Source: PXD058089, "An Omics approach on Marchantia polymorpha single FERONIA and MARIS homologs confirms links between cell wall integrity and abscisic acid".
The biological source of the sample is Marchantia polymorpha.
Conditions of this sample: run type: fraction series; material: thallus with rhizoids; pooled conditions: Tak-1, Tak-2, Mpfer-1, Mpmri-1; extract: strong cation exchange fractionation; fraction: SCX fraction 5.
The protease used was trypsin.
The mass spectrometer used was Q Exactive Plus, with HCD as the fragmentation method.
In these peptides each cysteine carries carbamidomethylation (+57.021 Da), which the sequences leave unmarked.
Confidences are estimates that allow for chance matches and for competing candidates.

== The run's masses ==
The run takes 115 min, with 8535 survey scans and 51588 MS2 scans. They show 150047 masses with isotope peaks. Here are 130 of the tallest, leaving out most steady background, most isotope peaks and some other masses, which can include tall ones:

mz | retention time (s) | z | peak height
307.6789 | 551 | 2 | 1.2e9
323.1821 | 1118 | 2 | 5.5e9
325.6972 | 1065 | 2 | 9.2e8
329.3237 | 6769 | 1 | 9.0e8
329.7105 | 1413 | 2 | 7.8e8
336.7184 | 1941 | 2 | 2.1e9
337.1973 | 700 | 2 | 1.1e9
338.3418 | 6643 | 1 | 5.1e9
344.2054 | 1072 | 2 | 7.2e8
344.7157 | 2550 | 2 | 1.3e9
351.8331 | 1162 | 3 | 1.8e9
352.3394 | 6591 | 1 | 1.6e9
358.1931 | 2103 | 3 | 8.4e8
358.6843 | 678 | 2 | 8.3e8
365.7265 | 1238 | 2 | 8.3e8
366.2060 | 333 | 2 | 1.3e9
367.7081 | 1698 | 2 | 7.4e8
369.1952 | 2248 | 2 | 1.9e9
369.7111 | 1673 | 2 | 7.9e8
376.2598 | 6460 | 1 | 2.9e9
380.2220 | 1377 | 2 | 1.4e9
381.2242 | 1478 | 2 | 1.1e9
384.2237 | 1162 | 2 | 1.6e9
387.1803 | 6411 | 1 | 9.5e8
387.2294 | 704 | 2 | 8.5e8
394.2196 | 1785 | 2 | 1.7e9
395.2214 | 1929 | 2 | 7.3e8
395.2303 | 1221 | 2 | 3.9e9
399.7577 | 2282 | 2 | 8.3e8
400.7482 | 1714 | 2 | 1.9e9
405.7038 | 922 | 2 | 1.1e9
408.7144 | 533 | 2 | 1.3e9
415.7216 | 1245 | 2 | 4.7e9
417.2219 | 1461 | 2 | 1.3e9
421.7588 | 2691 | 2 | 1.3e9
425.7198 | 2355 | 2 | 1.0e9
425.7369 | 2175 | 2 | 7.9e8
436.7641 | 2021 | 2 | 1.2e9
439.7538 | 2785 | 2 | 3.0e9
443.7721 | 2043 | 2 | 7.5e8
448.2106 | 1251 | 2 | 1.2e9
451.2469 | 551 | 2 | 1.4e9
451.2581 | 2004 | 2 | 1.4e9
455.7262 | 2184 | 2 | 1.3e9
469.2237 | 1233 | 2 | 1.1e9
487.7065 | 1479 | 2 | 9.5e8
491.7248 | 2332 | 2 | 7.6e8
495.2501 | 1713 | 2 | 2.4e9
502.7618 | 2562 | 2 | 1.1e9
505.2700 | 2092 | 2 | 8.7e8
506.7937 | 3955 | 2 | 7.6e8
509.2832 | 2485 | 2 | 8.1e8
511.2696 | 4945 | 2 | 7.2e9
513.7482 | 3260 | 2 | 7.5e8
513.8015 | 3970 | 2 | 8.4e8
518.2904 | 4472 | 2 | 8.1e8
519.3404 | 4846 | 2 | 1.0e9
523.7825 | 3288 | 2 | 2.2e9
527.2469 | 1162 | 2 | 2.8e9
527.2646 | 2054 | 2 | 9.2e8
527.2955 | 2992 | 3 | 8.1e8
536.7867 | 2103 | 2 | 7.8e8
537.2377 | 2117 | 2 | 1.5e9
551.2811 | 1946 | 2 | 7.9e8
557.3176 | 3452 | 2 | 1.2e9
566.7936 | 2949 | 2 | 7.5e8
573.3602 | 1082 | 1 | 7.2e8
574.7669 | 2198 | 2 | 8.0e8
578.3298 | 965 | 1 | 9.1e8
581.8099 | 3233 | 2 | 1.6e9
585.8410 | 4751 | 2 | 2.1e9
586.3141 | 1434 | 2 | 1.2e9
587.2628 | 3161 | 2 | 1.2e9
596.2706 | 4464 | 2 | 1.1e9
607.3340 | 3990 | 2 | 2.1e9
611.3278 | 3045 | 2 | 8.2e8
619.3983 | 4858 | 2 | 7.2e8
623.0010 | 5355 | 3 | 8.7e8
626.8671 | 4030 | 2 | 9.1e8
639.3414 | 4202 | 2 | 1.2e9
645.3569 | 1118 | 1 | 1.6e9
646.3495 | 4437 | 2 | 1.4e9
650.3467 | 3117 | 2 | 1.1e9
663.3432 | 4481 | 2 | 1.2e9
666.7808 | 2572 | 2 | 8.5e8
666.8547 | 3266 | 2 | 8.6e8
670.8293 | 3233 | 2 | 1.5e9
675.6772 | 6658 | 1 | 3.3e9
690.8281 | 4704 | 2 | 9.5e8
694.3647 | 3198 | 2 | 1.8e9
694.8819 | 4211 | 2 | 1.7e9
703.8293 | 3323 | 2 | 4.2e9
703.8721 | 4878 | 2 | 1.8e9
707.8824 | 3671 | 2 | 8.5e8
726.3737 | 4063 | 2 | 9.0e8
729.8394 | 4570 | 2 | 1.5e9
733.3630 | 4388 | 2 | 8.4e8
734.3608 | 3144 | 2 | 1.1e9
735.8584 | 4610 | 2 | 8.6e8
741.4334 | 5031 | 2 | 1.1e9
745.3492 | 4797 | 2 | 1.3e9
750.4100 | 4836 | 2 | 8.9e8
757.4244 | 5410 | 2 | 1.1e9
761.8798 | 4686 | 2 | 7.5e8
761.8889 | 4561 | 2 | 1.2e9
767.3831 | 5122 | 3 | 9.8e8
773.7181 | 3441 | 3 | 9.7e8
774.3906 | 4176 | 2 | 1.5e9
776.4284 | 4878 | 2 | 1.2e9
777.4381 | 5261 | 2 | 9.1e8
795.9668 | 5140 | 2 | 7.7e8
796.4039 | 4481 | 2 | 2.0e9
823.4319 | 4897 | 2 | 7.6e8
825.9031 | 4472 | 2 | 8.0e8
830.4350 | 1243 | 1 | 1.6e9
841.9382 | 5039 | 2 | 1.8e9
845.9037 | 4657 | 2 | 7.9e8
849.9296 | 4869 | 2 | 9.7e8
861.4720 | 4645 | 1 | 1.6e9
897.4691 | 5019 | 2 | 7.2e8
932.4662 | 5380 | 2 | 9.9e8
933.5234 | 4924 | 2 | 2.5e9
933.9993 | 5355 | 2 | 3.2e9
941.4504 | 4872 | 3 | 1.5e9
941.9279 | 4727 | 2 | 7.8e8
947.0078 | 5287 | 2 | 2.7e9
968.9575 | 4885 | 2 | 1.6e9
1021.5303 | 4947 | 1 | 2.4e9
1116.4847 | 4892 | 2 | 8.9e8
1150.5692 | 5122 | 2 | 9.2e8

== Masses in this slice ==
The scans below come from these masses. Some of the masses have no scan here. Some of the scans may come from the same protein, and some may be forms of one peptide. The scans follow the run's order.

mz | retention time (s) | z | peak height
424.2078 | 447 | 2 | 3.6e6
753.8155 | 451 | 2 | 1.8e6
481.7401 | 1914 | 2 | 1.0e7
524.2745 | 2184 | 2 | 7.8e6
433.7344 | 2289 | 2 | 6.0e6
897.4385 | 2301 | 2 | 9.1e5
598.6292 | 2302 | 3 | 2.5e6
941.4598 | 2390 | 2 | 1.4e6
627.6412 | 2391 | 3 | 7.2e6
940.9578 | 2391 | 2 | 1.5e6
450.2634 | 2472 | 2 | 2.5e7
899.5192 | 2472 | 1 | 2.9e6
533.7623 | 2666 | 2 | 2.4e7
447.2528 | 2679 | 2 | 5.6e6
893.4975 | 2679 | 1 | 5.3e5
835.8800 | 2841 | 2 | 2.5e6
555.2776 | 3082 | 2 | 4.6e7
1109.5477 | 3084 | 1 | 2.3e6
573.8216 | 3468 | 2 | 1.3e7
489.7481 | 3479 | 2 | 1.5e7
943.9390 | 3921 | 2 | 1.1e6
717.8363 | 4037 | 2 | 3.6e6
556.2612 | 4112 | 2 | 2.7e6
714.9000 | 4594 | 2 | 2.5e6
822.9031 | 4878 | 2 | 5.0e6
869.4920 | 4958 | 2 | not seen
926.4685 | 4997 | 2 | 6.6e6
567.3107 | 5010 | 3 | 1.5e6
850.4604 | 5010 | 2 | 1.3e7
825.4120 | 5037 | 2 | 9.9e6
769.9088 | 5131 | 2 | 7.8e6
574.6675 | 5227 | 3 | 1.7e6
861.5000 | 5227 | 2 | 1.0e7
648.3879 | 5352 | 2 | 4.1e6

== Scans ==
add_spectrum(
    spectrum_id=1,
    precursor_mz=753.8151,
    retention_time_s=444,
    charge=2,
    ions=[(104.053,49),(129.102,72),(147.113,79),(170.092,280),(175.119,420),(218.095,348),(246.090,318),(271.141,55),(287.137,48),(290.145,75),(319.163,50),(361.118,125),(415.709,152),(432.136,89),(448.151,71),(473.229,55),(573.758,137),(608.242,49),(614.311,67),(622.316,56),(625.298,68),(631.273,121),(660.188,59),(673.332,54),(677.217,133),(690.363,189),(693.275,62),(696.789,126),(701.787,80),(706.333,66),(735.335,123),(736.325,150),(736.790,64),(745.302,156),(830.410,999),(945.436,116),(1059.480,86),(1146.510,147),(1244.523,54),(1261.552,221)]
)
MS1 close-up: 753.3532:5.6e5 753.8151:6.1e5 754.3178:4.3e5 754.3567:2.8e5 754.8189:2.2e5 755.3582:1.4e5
Assigned peaks: 175.119 [y1+ +R], 290.145 [y2+ +D], 830.410 [y7+], 415.709 [y7++], 945.436 [y8+ +D], 1059.480 [y9+ +N], 1146.510 [y10+ +S], 573.758 [y10++], 1261.552 [y11+ +D], 631.273 [y11++], 696.789 [y12++ +M], 246.090 [b2+ +NM], 361.118 [b3+ +D], 448.151 [b4+ +S], 677.217 [b6+ +ND], 1244.523 [y11-NH3+], 660.188 [b6-NH3+], 218.095 [a2+], 745.302 [p-NH3++], 432.136 [DSND internal], 104.053 [M immonium]
Suggested sequence: NMDSNDPSNNKDR - near certain
Protein: Plant synaptotagmin (AXG93_4510s1180, A0A176WG74)

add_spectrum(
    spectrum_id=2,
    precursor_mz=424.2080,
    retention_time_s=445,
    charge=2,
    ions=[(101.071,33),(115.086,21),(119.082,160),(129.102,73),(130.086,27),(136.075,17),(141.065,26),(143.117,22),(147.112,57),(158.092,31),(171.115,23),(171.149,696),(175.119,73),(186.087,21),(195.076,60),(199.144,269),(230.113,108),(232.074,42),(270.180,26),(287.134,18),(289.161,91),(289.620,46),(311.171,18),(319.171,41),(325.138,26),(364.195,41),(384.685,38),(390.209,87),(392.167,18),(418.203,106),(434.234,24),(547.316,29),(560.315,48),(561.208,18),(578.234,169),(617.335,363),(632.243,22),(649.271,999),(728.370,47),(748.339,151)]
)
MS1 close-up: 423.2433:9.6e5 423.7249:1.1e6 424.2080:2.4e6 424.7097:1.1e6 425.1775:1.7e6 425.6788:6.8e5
Assigned peaks: 175.119 [y1+ +R], 289.161 [y3+ +GG], 418.203 [y4+ +E], 578.234 [y5+ +C], 289.620 [y5++], 649.271 [y6+ +A], 325.138 [y6++], 748.339 [y7+ +V], 199.144 [b2+ +VV], 270.180 [b3+ +A], 158.092 [y1-NH3+], 561.208 [y5-NH3+], 632.243 [y6-NH3+], 171.149 [a2+], 232.074 [AC internal]
Suggested sequence: VVACEGGR - near certain
Protein: Zinc finger CHCC-type domain-containing protein (AXG93_1440s1030, A0A176W1W7)

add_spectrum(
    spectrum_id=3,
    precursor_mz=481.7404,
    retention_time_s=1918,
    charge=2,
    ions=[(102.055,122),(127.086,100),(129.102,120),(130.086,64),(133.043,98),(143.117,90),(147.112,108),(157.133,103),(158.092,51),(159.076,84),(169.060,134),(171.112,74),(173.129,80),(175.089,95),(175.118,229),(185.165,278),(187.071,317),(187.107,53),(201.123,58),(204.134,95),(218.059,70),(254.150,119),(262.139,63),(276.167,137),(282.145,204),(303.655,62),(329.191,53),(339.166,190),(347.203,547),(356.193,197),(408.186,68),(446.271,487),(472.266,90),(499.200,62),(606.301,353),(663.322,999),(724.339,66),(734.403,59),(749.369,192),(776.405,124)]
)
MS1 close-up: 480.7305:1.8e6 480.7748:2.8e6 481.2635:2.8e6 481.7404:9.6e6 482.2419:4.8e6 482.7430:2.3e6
Assigned peaks: 175.118 [y1+ +R], 276.167 [y2+ +T], 347.203 [y3+ +A], 446.271 [y4+ +V], 606.301 [y5+ +C], 303.655 [y5++], 663.322 [y6+ +G], 776.405 [y7+ +L], 187.071 [b2+ +EG], 158.092 [y1-NH3+], 329.191 [y3-H2O+], 169.060 [b2-H2O+], 282.145 [b3-H2O+], 339.166 [b4-H2O+], 499.200 [b5-H2O+], 102.055 [a1+], 159.076 [a2+], 143.117 [GL-CO internal], 171.112 [GL internal], 218.059 [GC internal], 133.043 [C(cam) immonium]
Suggested sequence: EGLGCVATR - near certain
Protein: SET domain-containing protein (AXG93_1772s1060, A0A176WHQ7)

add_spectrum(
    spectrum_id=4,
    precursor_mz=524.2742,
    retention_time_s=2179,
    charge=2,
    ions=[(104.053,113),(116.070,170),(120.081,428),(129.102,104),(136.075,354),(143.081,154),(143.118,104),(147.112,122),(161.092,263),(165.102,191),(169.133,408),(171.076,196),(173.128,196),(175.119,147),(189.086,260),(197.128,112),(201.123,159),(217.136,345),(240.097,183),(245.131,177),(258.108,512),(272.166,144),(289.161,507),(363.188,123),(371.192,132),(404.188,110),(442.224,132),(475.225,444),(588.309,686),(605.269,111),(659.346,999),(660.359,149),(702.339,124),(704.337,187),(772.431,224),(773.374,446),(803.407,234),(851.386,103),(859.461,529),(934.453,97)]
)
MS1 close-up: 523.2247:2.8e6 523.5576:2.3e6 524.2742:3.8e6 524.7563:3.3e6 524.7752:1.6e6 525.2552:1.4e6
Assigned peaks: 147.112 [y1+ +K], 605.269 [y5+], 704.337 [y6+ +V], 803.407 [y7+ +V], 934.453 [y8+ +M], 245.131 [b2+ +IM], 129.102 [y1-H2O+], 217.136 [a2+], 104.053 [M immonium]
Suggested sequence: IMVVCSNPK - likely; alternatively TSSEDKPRK - long shot
Protein: Large ribosomal subunit protein bL36c (rpl36, P12142), if the peptide is right

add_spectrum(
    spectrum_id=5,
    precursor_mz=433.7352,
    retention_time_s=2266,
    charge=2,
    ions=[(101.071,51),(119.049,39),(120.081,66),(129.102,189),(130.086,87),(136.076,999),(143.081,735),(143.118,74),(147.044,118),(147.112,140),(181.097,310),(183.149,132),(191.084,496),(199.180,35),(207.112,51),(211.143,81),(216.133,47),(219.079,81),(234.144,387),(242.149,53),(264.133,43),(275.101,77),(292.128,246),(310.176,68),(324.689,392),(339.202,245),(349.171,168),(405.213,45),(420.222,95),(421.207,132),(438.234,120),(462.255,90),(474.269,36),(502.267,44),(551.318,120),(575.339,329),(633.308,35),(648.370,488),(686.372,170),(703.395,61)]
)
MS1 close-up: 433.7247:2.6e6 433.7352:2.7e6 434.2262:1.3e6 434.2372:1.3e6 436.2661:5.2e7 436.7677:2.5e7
Assigned peaks: 147.112 [y1+ +K], 234.144 [y2+ +S], 349.171 [y3+ +D], 462.255 [y4+ +I], 575.339 [y5+ +L], 703.395 [y6+ +Q], 292.128 [b2+ +YQ], 405.213 [b3+ +L], 129.102 [y1-H2O+], 130.086 [y1-NH3+], 216.133 [y2-H2O+], 686.372 [y6-NH3+], 275.101 [b2-NH3+], 264.133 [a2+], 242.149 [QL internal], 101.071 [Q immonium], 136.076 [Y immonium]
Suggested sequence: YQLIDSK - likely; alternatively YQLLDSK - long shot
Protein: Plant synaptotagmin (AXG93_4510s1180, A0A176WG74)

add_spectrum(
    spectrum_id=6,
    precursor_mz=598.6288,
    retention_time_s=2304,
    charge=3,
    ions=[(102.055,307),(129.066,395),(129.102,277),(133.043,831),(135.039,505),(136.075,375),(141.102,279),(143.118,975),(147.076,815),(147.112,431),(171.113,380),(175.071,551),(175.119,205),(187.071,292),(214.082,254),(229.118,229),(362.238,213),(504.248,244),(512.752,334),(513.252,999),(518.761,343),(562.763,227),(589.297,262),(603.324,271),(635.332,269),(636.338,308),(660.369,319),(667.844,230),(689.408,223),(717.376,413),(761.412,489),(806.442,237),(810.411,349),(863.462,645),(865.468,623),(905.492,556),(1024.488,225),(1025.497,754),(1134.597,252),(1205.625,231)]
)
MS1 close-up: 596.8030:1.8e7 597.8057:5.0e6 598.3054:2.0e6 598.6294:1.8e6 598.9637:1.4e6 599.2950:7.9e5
Assigned peaks: 147.112 [y1+ +K], 362.238 [y3+ +SK], 689.408 [y6+ +VDI], 905.492 [y8+ +SE], 1134.597 [y10+ +TQ], 1205.625 [y11+ +A], 603.324 [y11++], 667.844 [y12++ +E], 717.376 [y13++ +V], 810.411 [y15++ +GE], 175.071 [b2+ +SS], 129.102 [y1-H2O+], 214.082 [b3-H2O+], 147.076 [a2+], 102.055 [E immonium]
Suggested sequence: SSGEVEATQSEVDISKK - near certain
Protein: Uncharacterized protein (AXG93_421s1140, A0A176VJH7)

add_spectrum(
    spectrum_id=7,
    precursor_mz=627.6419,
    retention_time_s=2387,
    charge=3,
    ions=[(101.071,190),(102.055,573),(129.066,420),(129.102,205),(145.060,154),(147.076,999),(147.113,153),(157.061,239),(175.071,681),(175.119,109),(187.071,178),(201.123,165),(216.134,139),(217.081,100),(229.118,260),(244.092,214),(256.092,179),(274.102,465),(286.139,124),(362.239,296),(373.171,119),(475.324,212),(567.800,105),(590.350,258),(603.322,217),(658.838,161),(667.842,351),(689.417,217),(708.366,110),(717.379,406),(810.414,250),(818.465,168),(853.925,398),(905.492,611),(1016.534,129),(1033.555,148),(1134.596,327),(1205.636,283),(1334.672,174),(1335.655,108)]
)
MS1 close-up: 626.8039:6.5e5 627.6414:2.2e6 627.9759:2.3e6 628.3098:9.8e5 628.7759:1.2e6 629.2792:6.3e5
Against scan 6, this peptide measures about 87.04 Da heavier. The peaks in common include that scan's y6+, y8+, y10+, y11+, y11++, y12++, y13++ and y15++.
Assigned peaks: 147.113 [y1+ +K], 362.239 [y3+ +SK], 475.324 [y4+ +I], 590.350 [y5+ +D], 689.417 [y6+ +V], 818.465 [y7+ +E], 905.492 [y8+ +S], 1033.555 [y9+ +Q], 1134.596 [y10+ +T], 567.800 [y10++], 1205.636 [y11+ +A], 603.322 [y11++], 1334.672 [y12+ +E], 667.842 [y12++], 717.379 [y13++ +V], 810.414 [y15++ +GE], 853.925 [y16++ +S], 175.071 [b2+ +SS], 129.102 [y1-H2O+], 1016.534 [y9-NH3+], 658.838 [y12-H2O++], 708.366 [y13-H2O++], 157.061 [b2-H2O+], 244.092 [b3-H2O+], 147.076 [a2+], 145.060 [SG internal], 187.071 [GE internal], 201.123 [IS internal], 216.134 [SK internal], 217.081 [SE internal], 229.118 [EV internal], 256.092 [SGE-H2O internal], 274.102 [SGE internal], 286.139 [GEV internal], 373.171 [SGEV internal], 101.071 [Q immonium], 102.055 [E immonium]
Suggested sequence: SSSGEVEATQSEVDISKK - near certain
Protein: Uncharacterized protein (AXG93_421s1140, A0A176VJH7)

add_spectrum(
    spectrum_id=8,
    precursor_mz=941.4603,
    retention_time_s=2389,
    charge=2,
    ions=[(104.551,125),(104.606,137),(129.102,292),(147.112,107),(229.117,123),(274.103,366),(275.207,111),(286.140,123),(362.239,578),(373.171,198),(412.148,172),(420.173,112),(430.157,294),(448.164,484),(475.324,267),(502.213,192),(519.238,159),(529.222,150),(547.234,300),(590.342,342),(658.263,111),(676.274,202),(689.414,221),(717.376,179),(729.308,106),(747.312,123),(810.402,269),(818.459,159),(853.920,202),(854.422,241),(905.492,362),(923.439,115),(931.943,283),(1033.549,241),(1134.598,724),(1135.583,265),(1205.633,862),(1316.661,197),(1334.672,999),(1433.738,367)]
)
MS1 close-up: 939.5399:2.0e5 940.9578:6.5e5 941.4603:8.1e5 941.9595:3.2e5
Assigned peaks: 147.112 [y1+ +K], 275.207 [y2+ +K], 362.239 [y3+ +S], 475.324 [y4+ +I], 590.342 [y5+ +D], 689.414 [y6+ +V], 818.459 [y7+ +E], 905.492 [y8+ +S], 1033.549 [y9+ +Q], 1134.598 [y10+ +T], 1205.633 [y11+ +A], 1334.672 [y12+ +E], 1433.738 [y13+ +V], 717.376 [y13++], 810.402 [y15++ +GE], 853.920 [y16++ +S], 448.164 [b5+], 547.234 [b6+ +V], 676.274 [b7+ +E], 747.312 [b8+ +A], 129.102 [y1-H2O+], 1316.661 [y12-H2O+], 430.157 [b5-H2O+], 529.222 [b6-H2O+], 658.263 [b7-H2O+], 729.308 [b8-H2O+], 420.173 [a5+], 519.238 [a6+], 931.943 [p-H2O++], 229.117 [EV internal], 274.103 [SGE internal], 286.140 [GEV internal], 373.171 [SGEV internal], 854.422 [y16++ 13C]
Suggested sequence: SSSGEVEATQSEVDISKK picked at isotope +1 - near certain
Protein: Uncharacterized protein (AXG93_421s1140, A0A176VJH7)

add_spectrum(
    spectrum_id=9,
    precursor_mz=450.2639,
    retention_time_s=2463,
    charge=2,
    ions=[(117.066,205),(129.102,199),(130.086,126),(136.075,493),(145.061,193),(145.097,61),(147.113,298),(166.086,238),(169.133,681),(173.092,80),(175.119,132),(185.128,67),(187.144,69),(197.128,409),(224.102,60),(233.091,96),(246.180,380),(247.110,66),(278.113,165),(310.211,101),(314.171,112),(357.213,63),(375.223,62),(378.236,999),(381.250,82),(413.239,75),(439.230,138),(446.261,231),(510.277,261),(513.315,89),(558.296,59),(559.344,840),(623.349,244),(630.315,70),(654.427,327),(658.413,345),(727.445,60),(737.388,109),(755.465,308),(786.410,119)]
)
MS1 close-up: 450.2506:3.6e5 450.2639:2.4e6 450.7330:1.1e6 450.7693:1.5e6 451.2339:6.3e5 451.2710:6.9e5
Assigned peaks: 147.113 [y1+ +K], 246.180 [y2+ +V], 375.223 [y3+ +E], 446.261 [y4+ +A], 559.344 [y5+ +L], 658.413 [y6+ +V], 755.465 [y7+ +P], 378.236 [y7++], 145.061 [b2+ +GS], 129.102 [y1-H2O+], 130.086 [y1-NH3+], 357.213 [y3-H2O+], 413.239 [y8-NH3++], 224.102 [b3-H2O+], 117.066 [a2+], 169.133 [PV-CO internal], 185.128 [LA internal], 197.128 [PV internal], 310.211 [PVL internal], 314.171 [LAE internal], 381.250 [PVLA internal]
Suggested sequence: GSPVLAEVK - near certain
Protein: SET domain-containing protein (AXG93_1772s1060, A0A176WHQ7)

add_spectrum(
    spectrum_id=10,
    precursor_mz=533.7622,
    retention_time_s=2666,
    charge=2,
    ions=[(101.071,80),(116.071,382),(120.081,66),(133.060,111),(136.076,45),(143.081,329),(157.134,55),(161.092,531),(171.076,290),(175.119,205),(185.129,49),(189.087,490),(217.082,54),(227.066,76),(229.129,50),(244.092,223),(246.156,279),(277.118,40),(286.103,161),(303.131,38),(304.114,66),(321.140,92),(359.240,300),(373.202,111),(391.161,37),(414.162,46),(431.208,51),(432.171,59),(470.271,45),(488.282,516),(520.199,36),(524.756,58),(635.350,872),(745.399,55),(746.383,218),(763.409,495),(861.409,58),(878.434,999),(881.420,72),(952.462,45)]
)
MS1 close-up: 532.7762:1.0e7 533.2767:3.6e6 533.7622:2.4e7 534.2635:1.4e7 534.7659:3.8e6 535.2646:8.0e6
Assigned peaks: 175.119 [y1+ +R], 246.156 [y2+ +A], 359.240 [y3+ +I], 488.282 [y4+ +E], 635.350 [y5+ +F], 763.409 [y6+ +Q], 878.434 [y7+ +D], 189.087 [b2+ +ST], 304.114 [b3+ +D], 432.171 [b4+ +Q], 229.129 [y2-NH3+], 470.271 [y4-H2O+], 745.399 [y6-H2O+], 746.383 [y6-NH3+], 373.202 [y6-H2O++], 861.409 [y7-NH3+], 431.208 [y7-NH3++], 171.076 [b2-H2O+], 286.103 [b3-H2O+], 414.162 [b4-H2O+], 161.092 [a2+], 524.756 [p-H2O++], 157.134 [IA-CO internal], 185.129 [IA internal], 217.082 [TD internal], 244.092 [DQ internal], 277.118 [FE internal], 391.161 [DQF internal], 101.071 [Q immonium], 120.081 [F immonium]
Suggested sequence: STDQFEIAR - near certain
Protein: cysteine desulfurase (Mp_5g23930, A0AAF6BLM7)

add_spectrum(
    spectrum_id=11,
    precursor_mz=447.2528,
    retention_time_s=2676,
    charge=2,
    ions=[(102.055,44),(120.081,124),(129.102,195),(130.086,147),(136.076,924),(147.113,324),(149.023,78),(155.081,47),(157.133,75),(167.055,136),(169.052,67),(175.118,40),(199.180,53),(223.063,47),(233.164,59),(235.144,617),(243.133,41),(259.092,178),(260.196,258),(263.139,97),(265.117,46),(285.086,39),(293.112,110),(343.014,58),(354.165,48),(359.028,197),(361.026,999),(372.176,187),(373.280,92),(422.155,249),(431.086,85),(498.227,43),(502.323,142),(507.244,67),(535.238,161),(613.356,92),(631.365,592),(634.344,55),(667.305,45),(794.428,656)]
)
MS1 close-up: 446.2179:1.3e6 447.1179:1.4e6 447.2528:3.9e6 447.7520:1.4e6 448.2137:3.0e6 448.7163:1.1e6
Assigned peaks: 147.113 [y1+ +K], 260.196 [y2+ +I], 373.280 [y3+ +I], 502.323 [y4+ +E], 631.365 [y5+ +E], 794.428 [y6+ +Y], 263.139 [b2+ +VY], 129.102 [y1-H2O+], 130.086 [y1-NH3+], 613.356 [y5-H2O+], 235.144 [a2+], 243.133 [EI internal], 259.092 [EE internal], 265.117 [YE-CO internal], 293.112 [YE internal], 354.165 [EEI-H2O internal], 372.176 [EEI internal], 422.155 [YEE internal], 535.238 [YEEI internal], 102.055 [E immonium], 136.076 [Y immonium]
Suggested sequence: VYEEIIK - near certain
Protein: N-acyl-aliphatic-L-amino acid amidohydrolase (AXG93_2175s1240, A0A176W7E3)

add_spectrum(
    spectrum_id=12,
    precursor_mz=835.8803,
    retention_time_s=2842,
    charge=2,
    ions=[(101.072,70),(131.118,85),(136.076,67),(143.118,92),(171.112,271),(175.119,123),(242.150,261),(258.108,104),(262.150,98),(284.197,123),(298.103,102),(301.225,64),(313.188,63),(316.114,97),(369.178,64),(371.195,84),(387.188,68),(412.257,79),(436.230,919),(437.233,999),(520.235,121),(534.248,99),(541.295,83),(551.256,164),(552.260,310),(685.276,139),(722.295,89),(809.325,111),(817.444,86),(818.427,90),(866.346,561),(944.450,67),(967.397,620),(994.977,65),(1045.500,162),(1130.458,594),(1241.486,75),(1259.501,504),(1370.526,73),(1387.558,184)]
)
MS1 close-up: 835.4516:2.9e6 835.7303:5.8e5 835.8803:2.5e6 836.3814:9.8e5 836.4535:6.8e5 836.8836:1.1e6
Assigned peaks: 175.119 [y1+ +R], 262.150 [y2+ +S], 520.235 [y4+ +EE], 722.295 [y6+ +SD], 809.325 [y7+ +S], 866.346 [y8+ +G], 967.397 [y9+ +T], 1130.458 [y10+ +Y], 1259.501 [y11+ +E], 1387.558 [y12+ +Q], 171.112 [b2+ +VA], 284.197 [b3+ +L], 412.257 [b4+ +Q], 541.295 [b5+ +E], 1241.486 [y11-H2O+], 1370.526 [y12-NH3+], 685.276 [y12-H2O++], 143.118 [a2+], 242.150 [LQ internal], 258.108 [QE internal], 313.188 [ALQ internal], 371.195 [LQE internal], 101.072 [Q immonium], 136.076 [Y immonium]
Suggested sequence: VALQEYTGSSDEESR - near certain
Protein: SET domain-containing protein (AXG93_1772s1060, A0A176WHQ7)

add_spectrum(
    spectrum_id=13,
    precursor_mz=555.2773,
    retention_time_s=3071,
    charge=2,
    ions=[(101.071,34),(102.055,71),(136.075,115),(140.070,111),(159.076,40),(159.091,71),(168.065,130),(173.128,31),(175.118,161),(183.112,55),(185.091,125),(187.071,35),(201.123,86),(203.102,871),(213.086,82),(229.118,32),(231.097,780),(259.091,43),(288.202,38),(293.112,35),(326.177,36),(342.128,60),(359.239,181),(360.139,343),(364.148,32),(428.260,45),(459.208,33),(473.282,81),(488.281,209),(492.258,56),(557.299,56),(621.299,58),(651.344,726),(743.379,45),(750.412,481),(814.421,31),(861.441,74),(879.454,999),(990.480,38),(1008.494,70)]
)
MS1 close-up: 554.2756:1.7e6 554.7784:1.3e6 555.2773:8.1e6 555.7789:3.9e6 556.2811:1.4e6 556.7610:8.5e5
Assigned peaks: 175.118 [y1+ +R], 288.202 [y2+ +L], 359.239 [y3+ +A], 488.281 [y4+ +E], 651.344 [y5+ +Y], 326.177 [y5++], 750.412 [y6+ +V], 879.454 [y7+ +E], 1008.494 [y8+ +E], 231.097 [b2+ +TE], 360.139 [b3+ +E], 459.208 [b4+ +V], 861.441 [y7-H2O+], 990.480 [y8-H2O+], 213.086 [b2-H2O+], 342.128 [b3-H2O+], 203.102 [a2+], 201.123 [EV-CO internal], 229.118 [EV internal], 259.091 [EE internal], 293.112 [YE internal], 364.148 [YEA internal], 102.055 [E immonium], 136.075 [Y immonium]
Suggested sequence: TEEVYEALR - near certain
Protein: Stress-response A/B barrel domain-containing protein (AXG93_150s1210, A0A176WEV8)

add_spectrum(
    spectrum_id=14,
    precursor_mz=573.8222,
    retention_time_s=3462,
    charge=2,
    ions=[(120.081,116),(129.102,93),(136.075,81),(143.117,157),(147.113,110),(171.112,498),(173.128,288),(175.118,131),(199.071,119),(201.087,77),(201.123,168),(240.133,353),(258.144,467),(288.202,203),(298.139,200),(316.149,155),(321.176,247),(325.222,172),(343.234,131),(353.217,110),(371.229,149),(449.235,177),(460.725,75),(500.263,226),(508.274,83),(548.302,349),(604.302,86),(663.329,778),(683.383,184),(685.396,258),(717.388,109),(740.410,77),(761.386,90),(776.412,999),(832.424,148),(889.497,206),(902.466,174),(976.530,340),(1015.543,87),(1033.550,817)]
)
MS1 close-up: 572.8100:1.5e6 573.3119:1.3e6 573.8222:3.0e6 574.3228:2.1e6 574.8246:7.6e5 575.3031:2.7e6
Assigned peaks: 147.113 [y1+ +K], 321.176 [y3+ +SS], 449.235 [y4+ +Q], 548.302 [y5+ +V], 663.329 [y6+ +D], 776.412 [y7+ +L], 889.497 [y8+ +L], 976.530 [y9+ +S], 1033.550 [y10+ +G], 171.112 [b2+ +IG], 258.144 [b3+ +S], 371.229 [b4+ +L], 129.102 [y1-H2O+], 1015.543 [y10-H2O+], 508.274 [y10-H2O++], 240.133 [b3-H2O+], 353.217 [b4-H2O+], 143.117 [a2+], 343.234 [a4+], 173.128 [SL-CO internal], 201.123 [SL internal]
Suggested sequence: IGSLLDVQSSK - near certain
Protein: Mago nashi-like protein (AXG93_961s1310, A0A176VSR5)

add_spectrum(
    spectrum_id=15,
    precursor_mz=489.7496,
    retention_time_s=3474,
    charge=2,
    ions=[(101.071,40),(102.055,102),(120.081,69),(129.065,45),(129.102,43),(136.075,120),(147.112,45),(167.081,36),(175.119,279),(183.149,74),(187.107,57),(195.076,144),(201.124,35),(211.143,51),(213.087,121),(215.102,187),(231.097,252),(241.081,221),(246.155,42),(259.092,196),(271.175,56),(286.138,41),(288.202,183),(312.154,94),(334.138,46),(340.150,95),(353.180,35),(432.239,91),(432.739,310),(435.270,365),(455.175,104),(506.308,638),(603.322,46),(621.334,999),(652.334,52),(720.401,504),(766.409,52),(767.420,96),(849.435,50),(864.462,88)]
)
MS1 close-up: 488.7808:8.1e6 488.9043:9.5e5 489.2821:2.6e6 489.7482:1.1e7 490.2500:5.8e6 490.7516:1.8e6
Assigned peaks: 175.119 [y1+ +R], 288.202 [y2+ +I], 435.270 [y3+ +F], 506.308 [y4+ +A], 621.334 [y5+ +D], 720.401 [y6+ +V], 259.092 [b2+ +EE], 271.175 [y2-NH3+], 603.322 [y5-H2O+], 241.081 [b2-H2O+], 340.150 [b3-H2O+], 455.175 [b4-H2O+], 102.055 [a1+], 231.097 [a2+], 187.107 [VD-CO internal], 215.102 [VD internal], 286.138 [VDA internal], 334.138 [DAF internal], 120.081 [F immonium]
Suggested sequence: EEVDAFIR - near certain
Protein: cysteine desulfurase (Mp_5g23930, A0AAF6BLM7)

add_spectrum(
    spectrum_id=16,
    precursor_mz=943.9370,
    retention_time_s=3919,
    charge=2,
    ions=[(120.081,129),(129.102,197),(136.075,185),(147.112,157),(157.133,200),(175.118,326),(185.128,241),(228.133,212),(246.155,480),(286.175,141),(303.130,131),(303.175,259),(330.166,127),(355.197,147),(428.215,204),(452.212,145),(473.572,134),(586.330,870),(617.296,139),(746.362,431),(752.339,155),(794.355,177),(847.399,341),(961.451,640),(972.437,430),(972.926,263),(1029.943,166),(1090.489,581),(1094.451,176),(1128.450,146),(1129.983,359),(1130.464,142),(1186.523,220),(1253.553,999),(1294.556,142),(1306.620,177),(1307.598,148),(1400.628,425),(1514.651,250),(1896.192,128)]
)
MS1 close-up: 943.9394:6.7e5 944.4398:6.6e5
Assigned peaks: 175.118 [y1+ +R], 303.175 [y2+ +Q], 586.330 [y5+ +PSV], 746.362 [y6+ +C], 847.399 [y7+ +T], 961.451 [y8+ +N], 1090.489 [y9+ +E], 1253.553 [y10+ +Y], 1400.628 [y11+ +F], 1514.651 [y12+ +N], 185.128 [b2+ +AL], 286.175 [b3+ +T], 355.197 [b4-H2O+], 617.296 [b6-NH3+], 157.133 [a2+], 228.133 [VQ internal], 303.130 [TSN internal], 120.081 [F immonium], 136.075 [Y immonium]
Suggested sequence: ALTSNFYENTCPSVQR - near certain
Protein: Peroxidase (Mp_7g19380, A0AAF6C1F2)

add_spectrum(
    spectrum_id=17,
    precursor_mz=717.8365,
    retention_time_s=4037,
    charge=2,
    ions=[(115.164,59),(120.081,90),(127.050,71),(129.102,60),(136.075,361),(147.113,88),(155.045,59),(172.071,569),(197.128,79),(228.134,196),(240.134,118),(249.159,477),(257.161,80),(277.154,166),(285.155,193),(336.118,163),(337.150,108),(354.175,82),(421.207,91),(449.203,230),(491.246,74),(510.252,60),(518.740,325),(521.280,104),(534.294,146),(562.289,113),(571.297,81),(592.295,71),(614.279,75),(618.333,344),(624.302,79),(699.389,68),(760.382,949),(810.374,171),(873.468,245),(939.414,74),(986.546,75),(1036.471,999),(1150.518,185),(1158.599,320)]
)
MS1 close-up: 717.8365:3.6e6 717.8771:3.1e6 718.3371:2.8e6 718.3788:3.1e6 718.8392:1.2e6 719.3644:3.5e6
Assigned peaks: 147.113 [y1+ +K], 510.252 [y4+ +ESF], 624.302 [y5+ +N], 810.374 [y6+ +W], 939.414 [y7+ +E], 1036.471 [y8+ +P], 518.740 [y8++], 1150.518 [y9+ +N], 172.071 [b2+ +GN], 285.155 [b3+ +L], 129.102 [y1-H2O+], 277.154 [y2-NH3+], 155.045 [b2-NH3+], 257.161 [a3+], 120.081 [F immonium]
Suggested sequence: GNLNPEWNESFK - near certain
Protein: Plant synaptotagmin (AXG93_4510s1180, A0A176WG74)

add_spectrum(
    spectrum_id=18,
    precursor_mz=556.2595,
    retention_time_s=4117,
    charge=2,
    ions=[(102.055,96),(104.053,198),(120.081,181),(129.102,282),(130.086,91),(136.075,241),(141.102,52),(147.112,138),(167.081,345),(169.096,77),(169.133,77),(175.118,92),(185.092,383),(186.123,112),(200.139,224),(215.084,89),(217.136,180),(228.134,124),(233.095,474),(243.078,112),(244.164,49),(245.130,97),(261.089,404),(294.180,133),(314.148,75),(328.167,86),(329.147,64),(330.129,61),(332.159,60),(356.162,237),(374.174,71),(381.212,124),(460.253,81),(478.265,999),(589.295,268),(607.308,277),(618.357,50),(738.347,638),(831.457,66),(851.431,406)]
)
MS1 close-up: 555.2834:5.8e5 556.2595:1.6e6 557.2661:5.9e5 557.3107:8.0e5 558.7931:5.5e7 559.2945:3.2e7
Assigned peaks: 147.112 [y1+ +K], 294.180 [y2+ +F], 381.212 [y3+ +S], 478.265 [y4+ +P], 607.308 [y5+ +E], 738.347 [y6+ +M], 851.431 [y7+ +I], 261.089 [b2+ +EM], 374.174 [b3+ +I], 129.102 [y1-H2O+], 130.086 [y1-NH3+], 460.253 [y4-H2O+], 589.295 [y5-H2O+], 243.078 [b2-H2O+], 356.162 [b3-H2O+], 102.055 [a1+], 233.095 [a2+], 167.081 [PS-H2O internal], 185.092 [PS internal], 217.136 [MI-CO internal], 245.130 [MI internal], 314.148 [PSF-H2O internal], 332.159 [PSF internal], 104.053 [M immonium], 120.081 [F immonium]
Suggested sequence: EMIMEPSFK - near certain
Protein: Plant synaptotagmin (AXG93_4510s1180, A0A176WG74)

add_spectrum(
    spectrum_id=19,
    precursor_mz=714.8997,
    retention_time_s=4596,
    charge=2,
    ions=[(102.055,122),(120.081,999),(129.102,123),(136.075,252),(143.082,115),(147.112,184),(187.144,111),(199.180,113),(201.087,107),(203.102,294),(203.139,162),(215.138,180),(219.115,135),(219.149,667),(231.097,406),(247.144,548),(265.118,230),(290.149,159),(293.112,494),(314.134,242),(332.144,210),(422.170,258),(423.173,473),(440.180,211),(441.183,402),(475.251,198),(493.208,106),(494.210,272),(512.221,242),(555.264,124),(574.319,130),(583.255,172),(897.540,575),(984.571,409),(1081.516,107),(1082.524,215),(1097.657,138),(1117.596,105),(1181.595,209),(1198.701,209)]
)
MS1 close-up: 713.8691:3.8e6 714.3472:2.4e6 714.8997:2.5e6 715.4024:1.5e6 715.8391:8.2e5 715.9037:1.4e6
Assigned peaks: 147.112 [y1+ +K], 475.251 [y4+ +AEQ], 574.319 [y5+ +V], 897.540 [y8+ +PLL], 984.571 [y9+ +S], 1097.657 [y10+ +L], 1198.701 [y11+ +T], 231.097 [b2+ +TE], 332.144 [b3+ +T], 129.102 [y1-H2O+], 314.134 [b3-H2O+], 203.102 [a2+], 102.055 [E immonium]
Suggested sequence: TETLSPLLVAEQK - near certain
Protein: cysteine desulfurase (Mp_5g23930, A0AAF6BLM7)

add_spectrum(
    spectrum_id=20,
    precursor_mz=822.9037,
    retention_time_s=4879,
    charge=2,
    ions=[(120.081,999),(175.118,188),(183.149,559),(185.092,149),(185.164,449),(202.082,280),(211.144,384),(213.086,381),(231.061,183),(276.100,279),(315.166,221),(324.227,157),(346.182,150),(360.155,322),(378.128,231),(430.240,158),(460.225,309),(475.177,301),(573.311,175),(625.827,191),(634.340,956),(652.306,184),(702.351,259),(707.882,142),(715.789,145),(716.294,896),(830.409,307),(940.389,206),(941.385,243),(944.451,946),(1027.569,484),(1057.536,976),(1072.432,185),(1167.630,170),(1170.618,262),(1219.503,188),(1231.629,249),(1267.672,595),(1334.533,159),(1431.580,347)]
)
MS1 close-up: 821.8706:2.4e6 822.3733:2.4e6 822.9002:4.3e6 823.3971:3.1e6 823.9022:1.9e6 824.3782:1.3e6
Assigned peaks: 175.118 [y1+ +R], 346.182 [y3+ +GN], 460.225 [y4+ +N], 573.311 [y5+ +I], 702.351 [y6+ +E], 830.409 [y7+ +Q], 944.451 [y8+ +N], 1057.536 [y9+ +L], 1170.618 [y10+ +I], 1267.672 [y11+ +P], 634.340 [y11++], 231.061 [b2+ +DD], 378.128 [b3+ +F], 475.177 [b4+ +P], 625.827 [y11-NH3++], 183.149 [PI-CO internal], 211.144 [PI internal], 324.227 [PIL internal], 360.155 [DFP internal], 120.081 [F immonium]
Suggested sequence: DDFPILNQEINGNR - near certain
Protein: cysteine desulfurase (Mp_5g23930, A0AAF6BLM7)

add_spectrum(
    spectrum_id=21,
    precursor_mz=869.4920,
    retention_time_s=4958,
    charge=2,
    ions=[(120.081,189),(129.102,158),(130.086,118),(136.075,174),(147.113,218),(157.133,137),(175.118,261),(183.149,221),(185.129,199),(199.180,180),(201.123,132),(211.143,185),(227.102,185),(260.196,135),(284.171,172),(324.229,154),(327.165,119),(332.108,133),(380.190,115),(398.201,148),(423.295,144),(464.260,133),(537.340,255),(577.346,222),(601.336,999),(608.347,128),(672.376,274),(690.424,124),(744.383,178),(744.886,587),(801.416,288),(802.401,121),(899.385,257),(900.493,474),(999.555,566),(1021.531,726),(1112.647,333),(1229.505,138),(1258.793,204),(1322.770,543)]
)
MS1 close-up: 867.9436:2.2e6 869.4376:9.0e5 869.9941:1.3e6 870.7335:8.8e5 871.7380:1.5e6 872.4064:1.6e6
Assigned peaks: 147.113 [y1+ +K], 260.196 [y2+ +L], 601.336 [y5+ +PPM[Oxidation]], 672.376 [y6+ +A], 801.416 [y7+ +E], 900.493 [y8+ +V], 999.555 [y9+ +V], 1112.647 [y10+ +I], 1322.770 [y12+ +PI], 185.129 [b2+ +LA], 129.102 [y1-H2O+], 130.086 [y1-NH3+], 537.340 [y5-CH4SO+], 398.201 [b5-H2O+], 608.347 [b7-H2O+], 157.133 [a2+], 183.149 [PI-CO internal], 211.143 [PI internal], 324.229 [PII internal], 423.295 [PIIV internal]
Suggested sequence: LASGSPIIVVEAPPM[Oxidation]LK - near certain
Protein: Uncharacterized protein (AXG93_421s1140, A0A176VJH7)

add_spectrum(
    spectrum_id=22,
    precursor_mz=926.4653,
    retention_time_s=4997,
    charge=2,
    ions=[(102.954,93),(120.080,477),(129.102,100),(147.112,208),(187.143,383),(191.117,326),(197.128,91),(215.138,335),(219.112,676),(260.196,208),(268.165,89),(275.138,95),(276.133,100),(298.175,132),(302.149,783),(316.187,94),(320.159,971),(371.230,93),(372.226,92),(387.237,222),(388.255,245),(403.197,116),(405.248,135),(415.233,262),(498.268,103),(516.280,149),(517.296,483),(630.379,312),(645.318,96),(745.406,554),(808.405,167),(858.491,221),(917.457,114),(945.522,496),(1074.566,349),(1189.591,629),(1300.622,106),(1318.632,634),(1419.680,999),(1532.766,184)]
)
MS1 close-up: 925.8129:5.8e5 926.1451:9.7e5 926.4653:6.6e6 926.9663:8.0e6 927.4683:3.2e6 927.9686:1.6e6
Assigned peaks: 147.112 [y1+ +K], 260.196 [y2+ +L], 388.255 [y3+ +Q], 517.296 [y4+ +E], 630.379 [y5+ +I], 745.406 [y6+ +D], 858.491 [y7+ +I], 945.522 [y8+ +S], 1074.566 [y9+ +E], 1189.591 [y10+ +D], 1318.632 [y11+ +E], 1419.680 [y12+ +T], 1532.766 [y13+ +L], 219.112 [b2+ +FA], 320.159 [b3+ +T], 129.102 [y1-H2O+], 371.230 [y3-NH3+], 1300.622 [y11-H2O+], 808.405 [y14-H2O++], 302.149 [b3-H2O+], 415.233 [b4-H2O+], 516.280 [b5-H2O+], 645.318 [b6-H2O+], 191.117 [a2+], 917.457 [p-H2O++], 187.143 [TL-CO internal], 197.128 [TL-H2O internal], 215.138 [TL internal], 298.175 [TLT-H2O internal], 316.187 [TLT internal], 120.080 [F immonium]
Suggested sequence: FATLTEDESIDIEQLK - near certain
Protein: cysteine desulfurase (Mp_5g23930, A0AAF6BLM7)

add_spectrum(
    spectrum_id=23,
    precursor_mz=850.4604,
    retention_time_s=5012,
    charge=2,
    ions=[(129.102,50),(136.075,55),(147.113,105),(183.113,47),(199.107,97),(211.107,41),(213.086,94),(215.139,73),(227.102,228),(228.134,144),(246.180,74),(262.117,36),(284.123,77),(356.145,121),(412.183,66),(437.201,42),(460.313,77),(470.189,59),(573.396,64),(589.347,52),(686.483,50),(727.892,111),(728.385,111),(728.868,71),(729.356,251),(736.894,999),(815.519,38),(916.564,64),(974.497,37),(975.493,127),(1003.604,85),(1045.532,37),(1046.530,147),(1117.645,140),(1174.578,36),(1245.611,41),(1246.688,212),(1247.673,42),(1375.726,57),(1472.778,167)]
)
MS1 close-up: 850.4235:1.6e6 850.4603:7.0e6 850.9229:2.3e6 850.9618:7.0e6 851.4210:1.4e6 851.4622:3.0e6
Assigned peaks: 147.113 [y1+ +K], 246.180 [y2+ +V], 460.313 [y4+ +TL], 573.396 [y5+ +L], 686.483 [y6+ +I], 815.519 [y7+ +E], 916.564 [y8+ +T], 1003.604 [y9+ +S], 1117.645 [y10+ +N], 1246.688 [y11+ +E], 1375.726 [y12+ +E], 1472.778 [y13+ +P], 736.894 [y13++], 228.134 [b2+ +LN], 129.102 [y1-H2O+], 727.892 [y13-H2O++], 728.385 [y13-NH3++], 211.107 [b2-NH3+], 437.201 [b4-NH3+], 199.107 [PE-CO internal], 215.139 [LT internal], 227.102 [PE internal], 356.145 [PEE internal], 470.189 [NPEE internal]
Suggested sequence: LNPEENSTEILTLVK - near certain
Protein: Plant synaptotagmin (AXG93_4510s1180, A0A176WG74)

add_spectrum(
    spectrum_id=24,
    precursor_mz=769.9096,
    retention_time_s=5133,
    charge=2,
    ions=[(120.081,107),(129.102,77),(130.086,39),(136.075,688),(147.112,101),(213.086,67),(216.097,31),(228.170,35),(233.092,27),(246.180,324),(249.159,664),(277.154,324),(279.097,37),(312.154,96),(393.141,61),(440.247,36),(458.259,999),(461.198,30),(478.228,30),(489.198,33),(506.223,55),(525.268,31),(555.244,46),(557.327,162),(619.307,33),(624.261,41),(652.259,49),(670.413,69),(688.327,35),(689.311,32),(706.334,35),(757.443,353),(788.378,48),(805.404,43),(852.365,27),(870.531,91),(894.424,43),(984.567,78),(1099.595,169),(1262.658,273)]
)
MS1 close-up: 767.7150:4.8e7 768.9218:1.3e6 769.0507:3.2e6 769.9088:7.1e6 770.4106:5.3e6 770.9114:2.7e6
Assigned peaks: 147.112 [y1+ +K], 246.180 [y2+ +V], 458.259 [y4+ +PD], 557.327 [y5+ +V], 670.413 [y6+ +L], 757.443 [y7+ +S], 870.531 [y8+ +L], 984.567 [y9+ +N], 1099.595 [y10+ +D], 1262.658 [y11+ +Y], 277.154 [b2+ +YL], 555.244 [b4+ +YD], 129.102 [y1-H2O+], 130.086 [y1-NH3+], 228.170 [y2-H2O+], 440.247 [y4-H2O+], 652.259 [b5-NH3+], 249.159 [a2+], 213.086 [PD internal], 279.097 [YD internal], 312.154 [VPD internal], 393.141 [YDN internal], 506.223 [LYDN internal], 136.075 [Y immonium]
Suggested sequence: YLYDNLSLVPDVK - near certain
Protein: cysteine desulfurase (Mp_5g23930, A0AAF6BLM7)

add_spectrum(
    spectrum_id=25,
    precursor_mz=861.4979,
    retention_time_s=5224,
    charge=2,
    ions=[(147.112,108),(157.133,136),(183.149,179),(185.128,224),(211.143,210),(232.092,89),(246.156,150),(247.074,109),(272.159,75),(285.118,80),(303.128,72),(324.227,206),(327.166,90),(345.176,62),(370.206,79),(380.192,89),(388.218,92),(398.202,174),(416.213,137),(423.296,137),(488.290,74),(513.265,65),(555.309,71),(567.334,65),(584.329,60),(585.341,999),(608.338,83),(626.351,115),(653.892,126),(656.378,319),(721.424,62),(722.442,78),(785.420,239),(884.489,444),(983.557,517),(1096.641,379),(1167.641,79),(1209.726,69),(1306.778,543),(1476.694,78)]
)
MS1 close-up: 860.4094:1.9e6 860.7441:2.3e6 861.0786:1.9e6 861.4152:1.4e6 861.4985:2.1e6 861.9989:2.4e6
Compared with scan 21, this peptide measures about 15.99 Da lighter. Recurring here: scan 21's b2+ and y1+. Moved by the same mass: that scan's y5+ to 585.341, y6+ to 656.378, y7+ to 785.420, y8+ to 884.489, y9+ to 983.557.
Assigned peaks: 147.112 [y1+ +K], 488.290 [y4+ +PML], 585.341 [y5+ +P], 656.378 [y6+ +A], 785.420 [y7+ +E], 884.489 [y8+ +V], 983.557 [y9+ +V], 1096.641 [y10+ +I], 1209.726 [y11+ +I], 1306.778 [y12+ +P], 653.892 [y12++], 185.128 [b2+ +LA], 272.159 [b3+ +S], 416.213 [b5+ +GS], 513.265 [b6+ +P], 626.351 [b7+ +I], 398.202 [b5-H2O+], 608.338 [b7-H2O+], 721.424 [b8-H2O+], 157.133 [a2+], 388.218 [a5+], 183.149 [PI-CO internal], 211.143 [PI internal], 232.092 [SGS internal], 303.128 [ASGS internal], 324.227 [PII internal], 423.296 [PIIV internal]
Suggested sequence: LASGSPIIVVEAPPMLK - near certain
Protein: Uncharacterized protein (AXG93_421s1140, A0A176VJH7)

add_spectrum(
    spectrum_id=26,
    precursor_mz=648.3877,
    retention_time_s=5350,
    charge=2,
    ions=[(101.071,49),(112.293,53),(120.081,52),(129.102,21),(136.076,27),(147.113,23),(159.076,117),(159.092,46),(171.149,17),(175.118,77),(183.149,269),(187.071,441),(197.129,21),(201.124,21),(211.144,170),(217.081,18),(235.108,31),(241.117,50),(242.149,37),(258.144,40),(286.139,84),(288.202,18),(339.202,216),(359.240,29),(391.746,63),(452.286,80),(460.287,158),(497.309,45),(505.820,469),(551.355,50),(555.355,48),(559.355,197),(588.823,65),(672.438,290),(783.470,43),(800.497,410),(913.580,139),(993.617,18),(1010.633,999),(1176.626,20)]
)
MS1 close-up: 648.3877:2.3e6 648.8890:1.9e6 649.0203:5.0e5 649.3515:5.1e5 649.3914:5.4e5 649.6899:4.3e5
Assigned peaks: 175.118 [y1+ +R], 288.202 [y2+ +L], 359.240 [y3+ +A], 460.287 [y4+ +T], 559.355 [y5+ +V], 672.438 [y6+ +L], 800.497 [y7+ +Q], 913.580 [y8+ +L], 1010.633 [y9+ +P], 505.820 [y9++], 555.355 [y10++ +V], 187.071 [b2+ +DA], 286.139 [b3+ +V], 783.470 [y7-NH3+], 391.746 [y7-H2O++], 497.309 [y9-NH3++], 159.076 [a2+], 258.144 [a3+], 183.149 [PL-CO internal], 197.129 [VP internal], 201.124 [VT internal], 211.144 [PL internal], 242.149 [LQ internal], 339.202 [PLQ internal], 452.286 [PLQL internal], 551.355 [PLQLV internal], 101.071 [Q immonium]
Suggested sequence: DAVPLQLVTALR - near certain
Protein: BIG2 domain-containing protein (AXG93_1130s1490, A0A176VJE1)

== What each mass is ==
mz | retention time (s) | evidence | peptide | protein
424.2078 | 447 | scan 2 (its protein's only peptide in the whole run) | VVACEGGR | Zinc finger CHCC-type domain-containing protein (A0A176W1W7) (rests on one peptide)
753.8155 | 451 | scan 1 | NMDSNDPSNNKDR | Plant synaptotagmin (A0A176WG74)
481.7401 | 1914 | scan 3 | EGLGCVATR | SET domain-containing protein (A0A176WHQ7)
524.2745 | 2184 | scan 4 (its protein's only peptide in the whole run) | IMVVCSNPK (uncertain) | rpl36, if the peptide is right (rests on one peptide)
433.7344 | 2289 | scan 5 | YQLIDSK (I or L uncertain) | Plant synaptotagmin (A0A176WG74)
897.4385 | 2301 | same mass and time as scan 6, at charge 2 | SSGEVEATQSEVDISKK | Uncharacterized protein (A0A176VJH7)
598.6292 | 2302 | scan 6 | SSGEVEATQSEVDISKK | Uncharacterized protein (A0A176VJH7)
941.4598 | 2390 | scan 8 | SSSGEVEATQSEVDISKK picked at isotope +1 | Uncharacterized protein (A0A176VJH7)
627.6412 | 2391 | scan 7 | SSSGEVEATQSEVDISKK | Uncharacterized protein (A0A176VJH7)
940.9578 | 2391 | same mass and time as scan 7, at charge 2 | SSSGEVEATQSEVDISKK | Uncharacterized protein (A0A176VJH7)
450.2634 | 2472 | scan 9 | GSPVLAEVK | SET domain-containing protein (A0A176WHQ7)
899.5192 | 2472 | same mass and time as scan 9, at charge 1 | GSPVLAEVK | SET domain-containing protein (A0A176WHQ7)
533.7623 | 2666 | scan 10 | STDQFEIAR | cysteine desulfurase (A0AAF6BLM7)
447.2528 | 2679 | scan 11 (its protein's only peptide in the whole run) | VYEEIIK | N-acyl-aliphatic-L-amino acid amidohydrolase (A0A176W7E3) (rests on one peptide)
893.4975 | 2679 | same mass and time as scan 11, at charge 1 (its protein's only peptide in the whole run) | VYEEIIK | N-acyl-aliphatic-L-amino acid amidohydrolase (A0A176W7E3) (rests on one peptide)
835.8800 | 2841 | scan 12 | VALQEYTGSSDEESR | SET domain-containing protein (A0A176WHQ7)
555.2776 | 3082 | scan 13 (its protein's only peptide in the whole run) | TEEVYEALR | Stress-response A/B barrel domain-containing protein (A0A176WEV8) (rests on one peptide)
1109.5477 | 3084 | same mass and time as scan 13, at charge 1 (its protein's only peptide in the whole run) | TEEVYEALR | Stress-response A/B barrel domain-containing protein (A0A176WEV8) (rests on one peptide)
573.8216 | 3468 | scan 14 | IGSLLDVQSSK | Mago nashi-like protein (A0A176VSR5)
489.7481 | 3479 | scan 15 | EEVDAFIR | cysteine desulfurase (A0AAF6BLM7)
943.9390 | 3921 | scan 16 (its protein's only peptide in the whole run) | ALTSNFYENTCPSVQR | Peroxidase (A0AAF6C1F2) (rests on one peptide)
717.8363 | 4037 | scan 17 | GNLNPEWNESFK | Plant synaptotagmin (A0A176WG74)
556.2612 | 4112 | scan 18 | EMIMEPSFK | Plant synaptotagmin (A0A176WG74)
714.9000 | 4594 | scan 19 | TETLSPLLVAEQK | cysteine desulfurase (A0AAF6BLM7)
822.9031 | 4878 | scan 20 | DDFPILNQEINGNR | cysteine desulfurase (A0AAF6BLM7)
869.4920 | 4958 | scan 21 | LASGSPIIVVEAPPM[Oxidation]LK | Uncharacterized protein (A0A176VJH7)
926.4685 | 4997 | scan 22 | FATLTEDESIDIEQLK | cysteine desulfurase (A0AAF6BLM7)
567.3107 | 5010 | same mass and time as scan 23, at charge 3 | LNPEENSTEILTLVK | Plant synaptotagmin (A0A176WG74)
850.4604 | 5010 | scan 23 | LNPEENSTEILTLVK | Plant synaptotagmin (A0A176WG74)
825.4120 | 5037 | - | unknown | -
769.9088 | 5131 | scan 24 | YLYDNLSLVPDVK | cysteine desulfurase (A0AAF6BLM7)
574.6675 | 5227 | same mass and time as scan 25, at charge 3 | LASGSPIIVVEAPPMLK | Uncharacterized protein (A0A176VJH7)
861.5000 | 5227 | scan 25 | LASGSPIIVVEAPPMLK | Uncharacterized protein (A0A176VJH7)
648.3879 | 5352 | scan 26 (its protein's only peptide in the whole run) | DAVPLQLVTALR | BIG2 domain-containing protein (A0A176VJE1) (rests on one peptide)

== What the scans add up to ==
- Scans 1, 5, 17, 18 and 23: 5 peptides of Plant synaptotagmin (AXG93_4510s1180, A0A176WG74). These scans cover residues 139-147, 304-315, 352-379 and 534-540 of its 553 residues.
- Scans 3, 9 and 12: 3 peptides of SET domain-containing protein (AXG93_1772s1060, A0A176WHQ7). These scans cover residues 300-308, 393-401 and 613-627 of its 707 residues.
- Scans 6, 7, 8, 21 and 25: 3 peptides of Uncharacterized protein (AXG93_421s1140, A0A176VJH7). These scans cover residues 72-89 and 95-111 of its 165 residues.
- Scans 10, 15, 19, 20, 22 and 24: 6 peptides of cysteine desulfurase (Mp_5g23930, A0AAF6BLM7). These scans cover residues 82-94, 102-115, 157-165, 235-250, 403-415 and 487-494 of its 507 residues.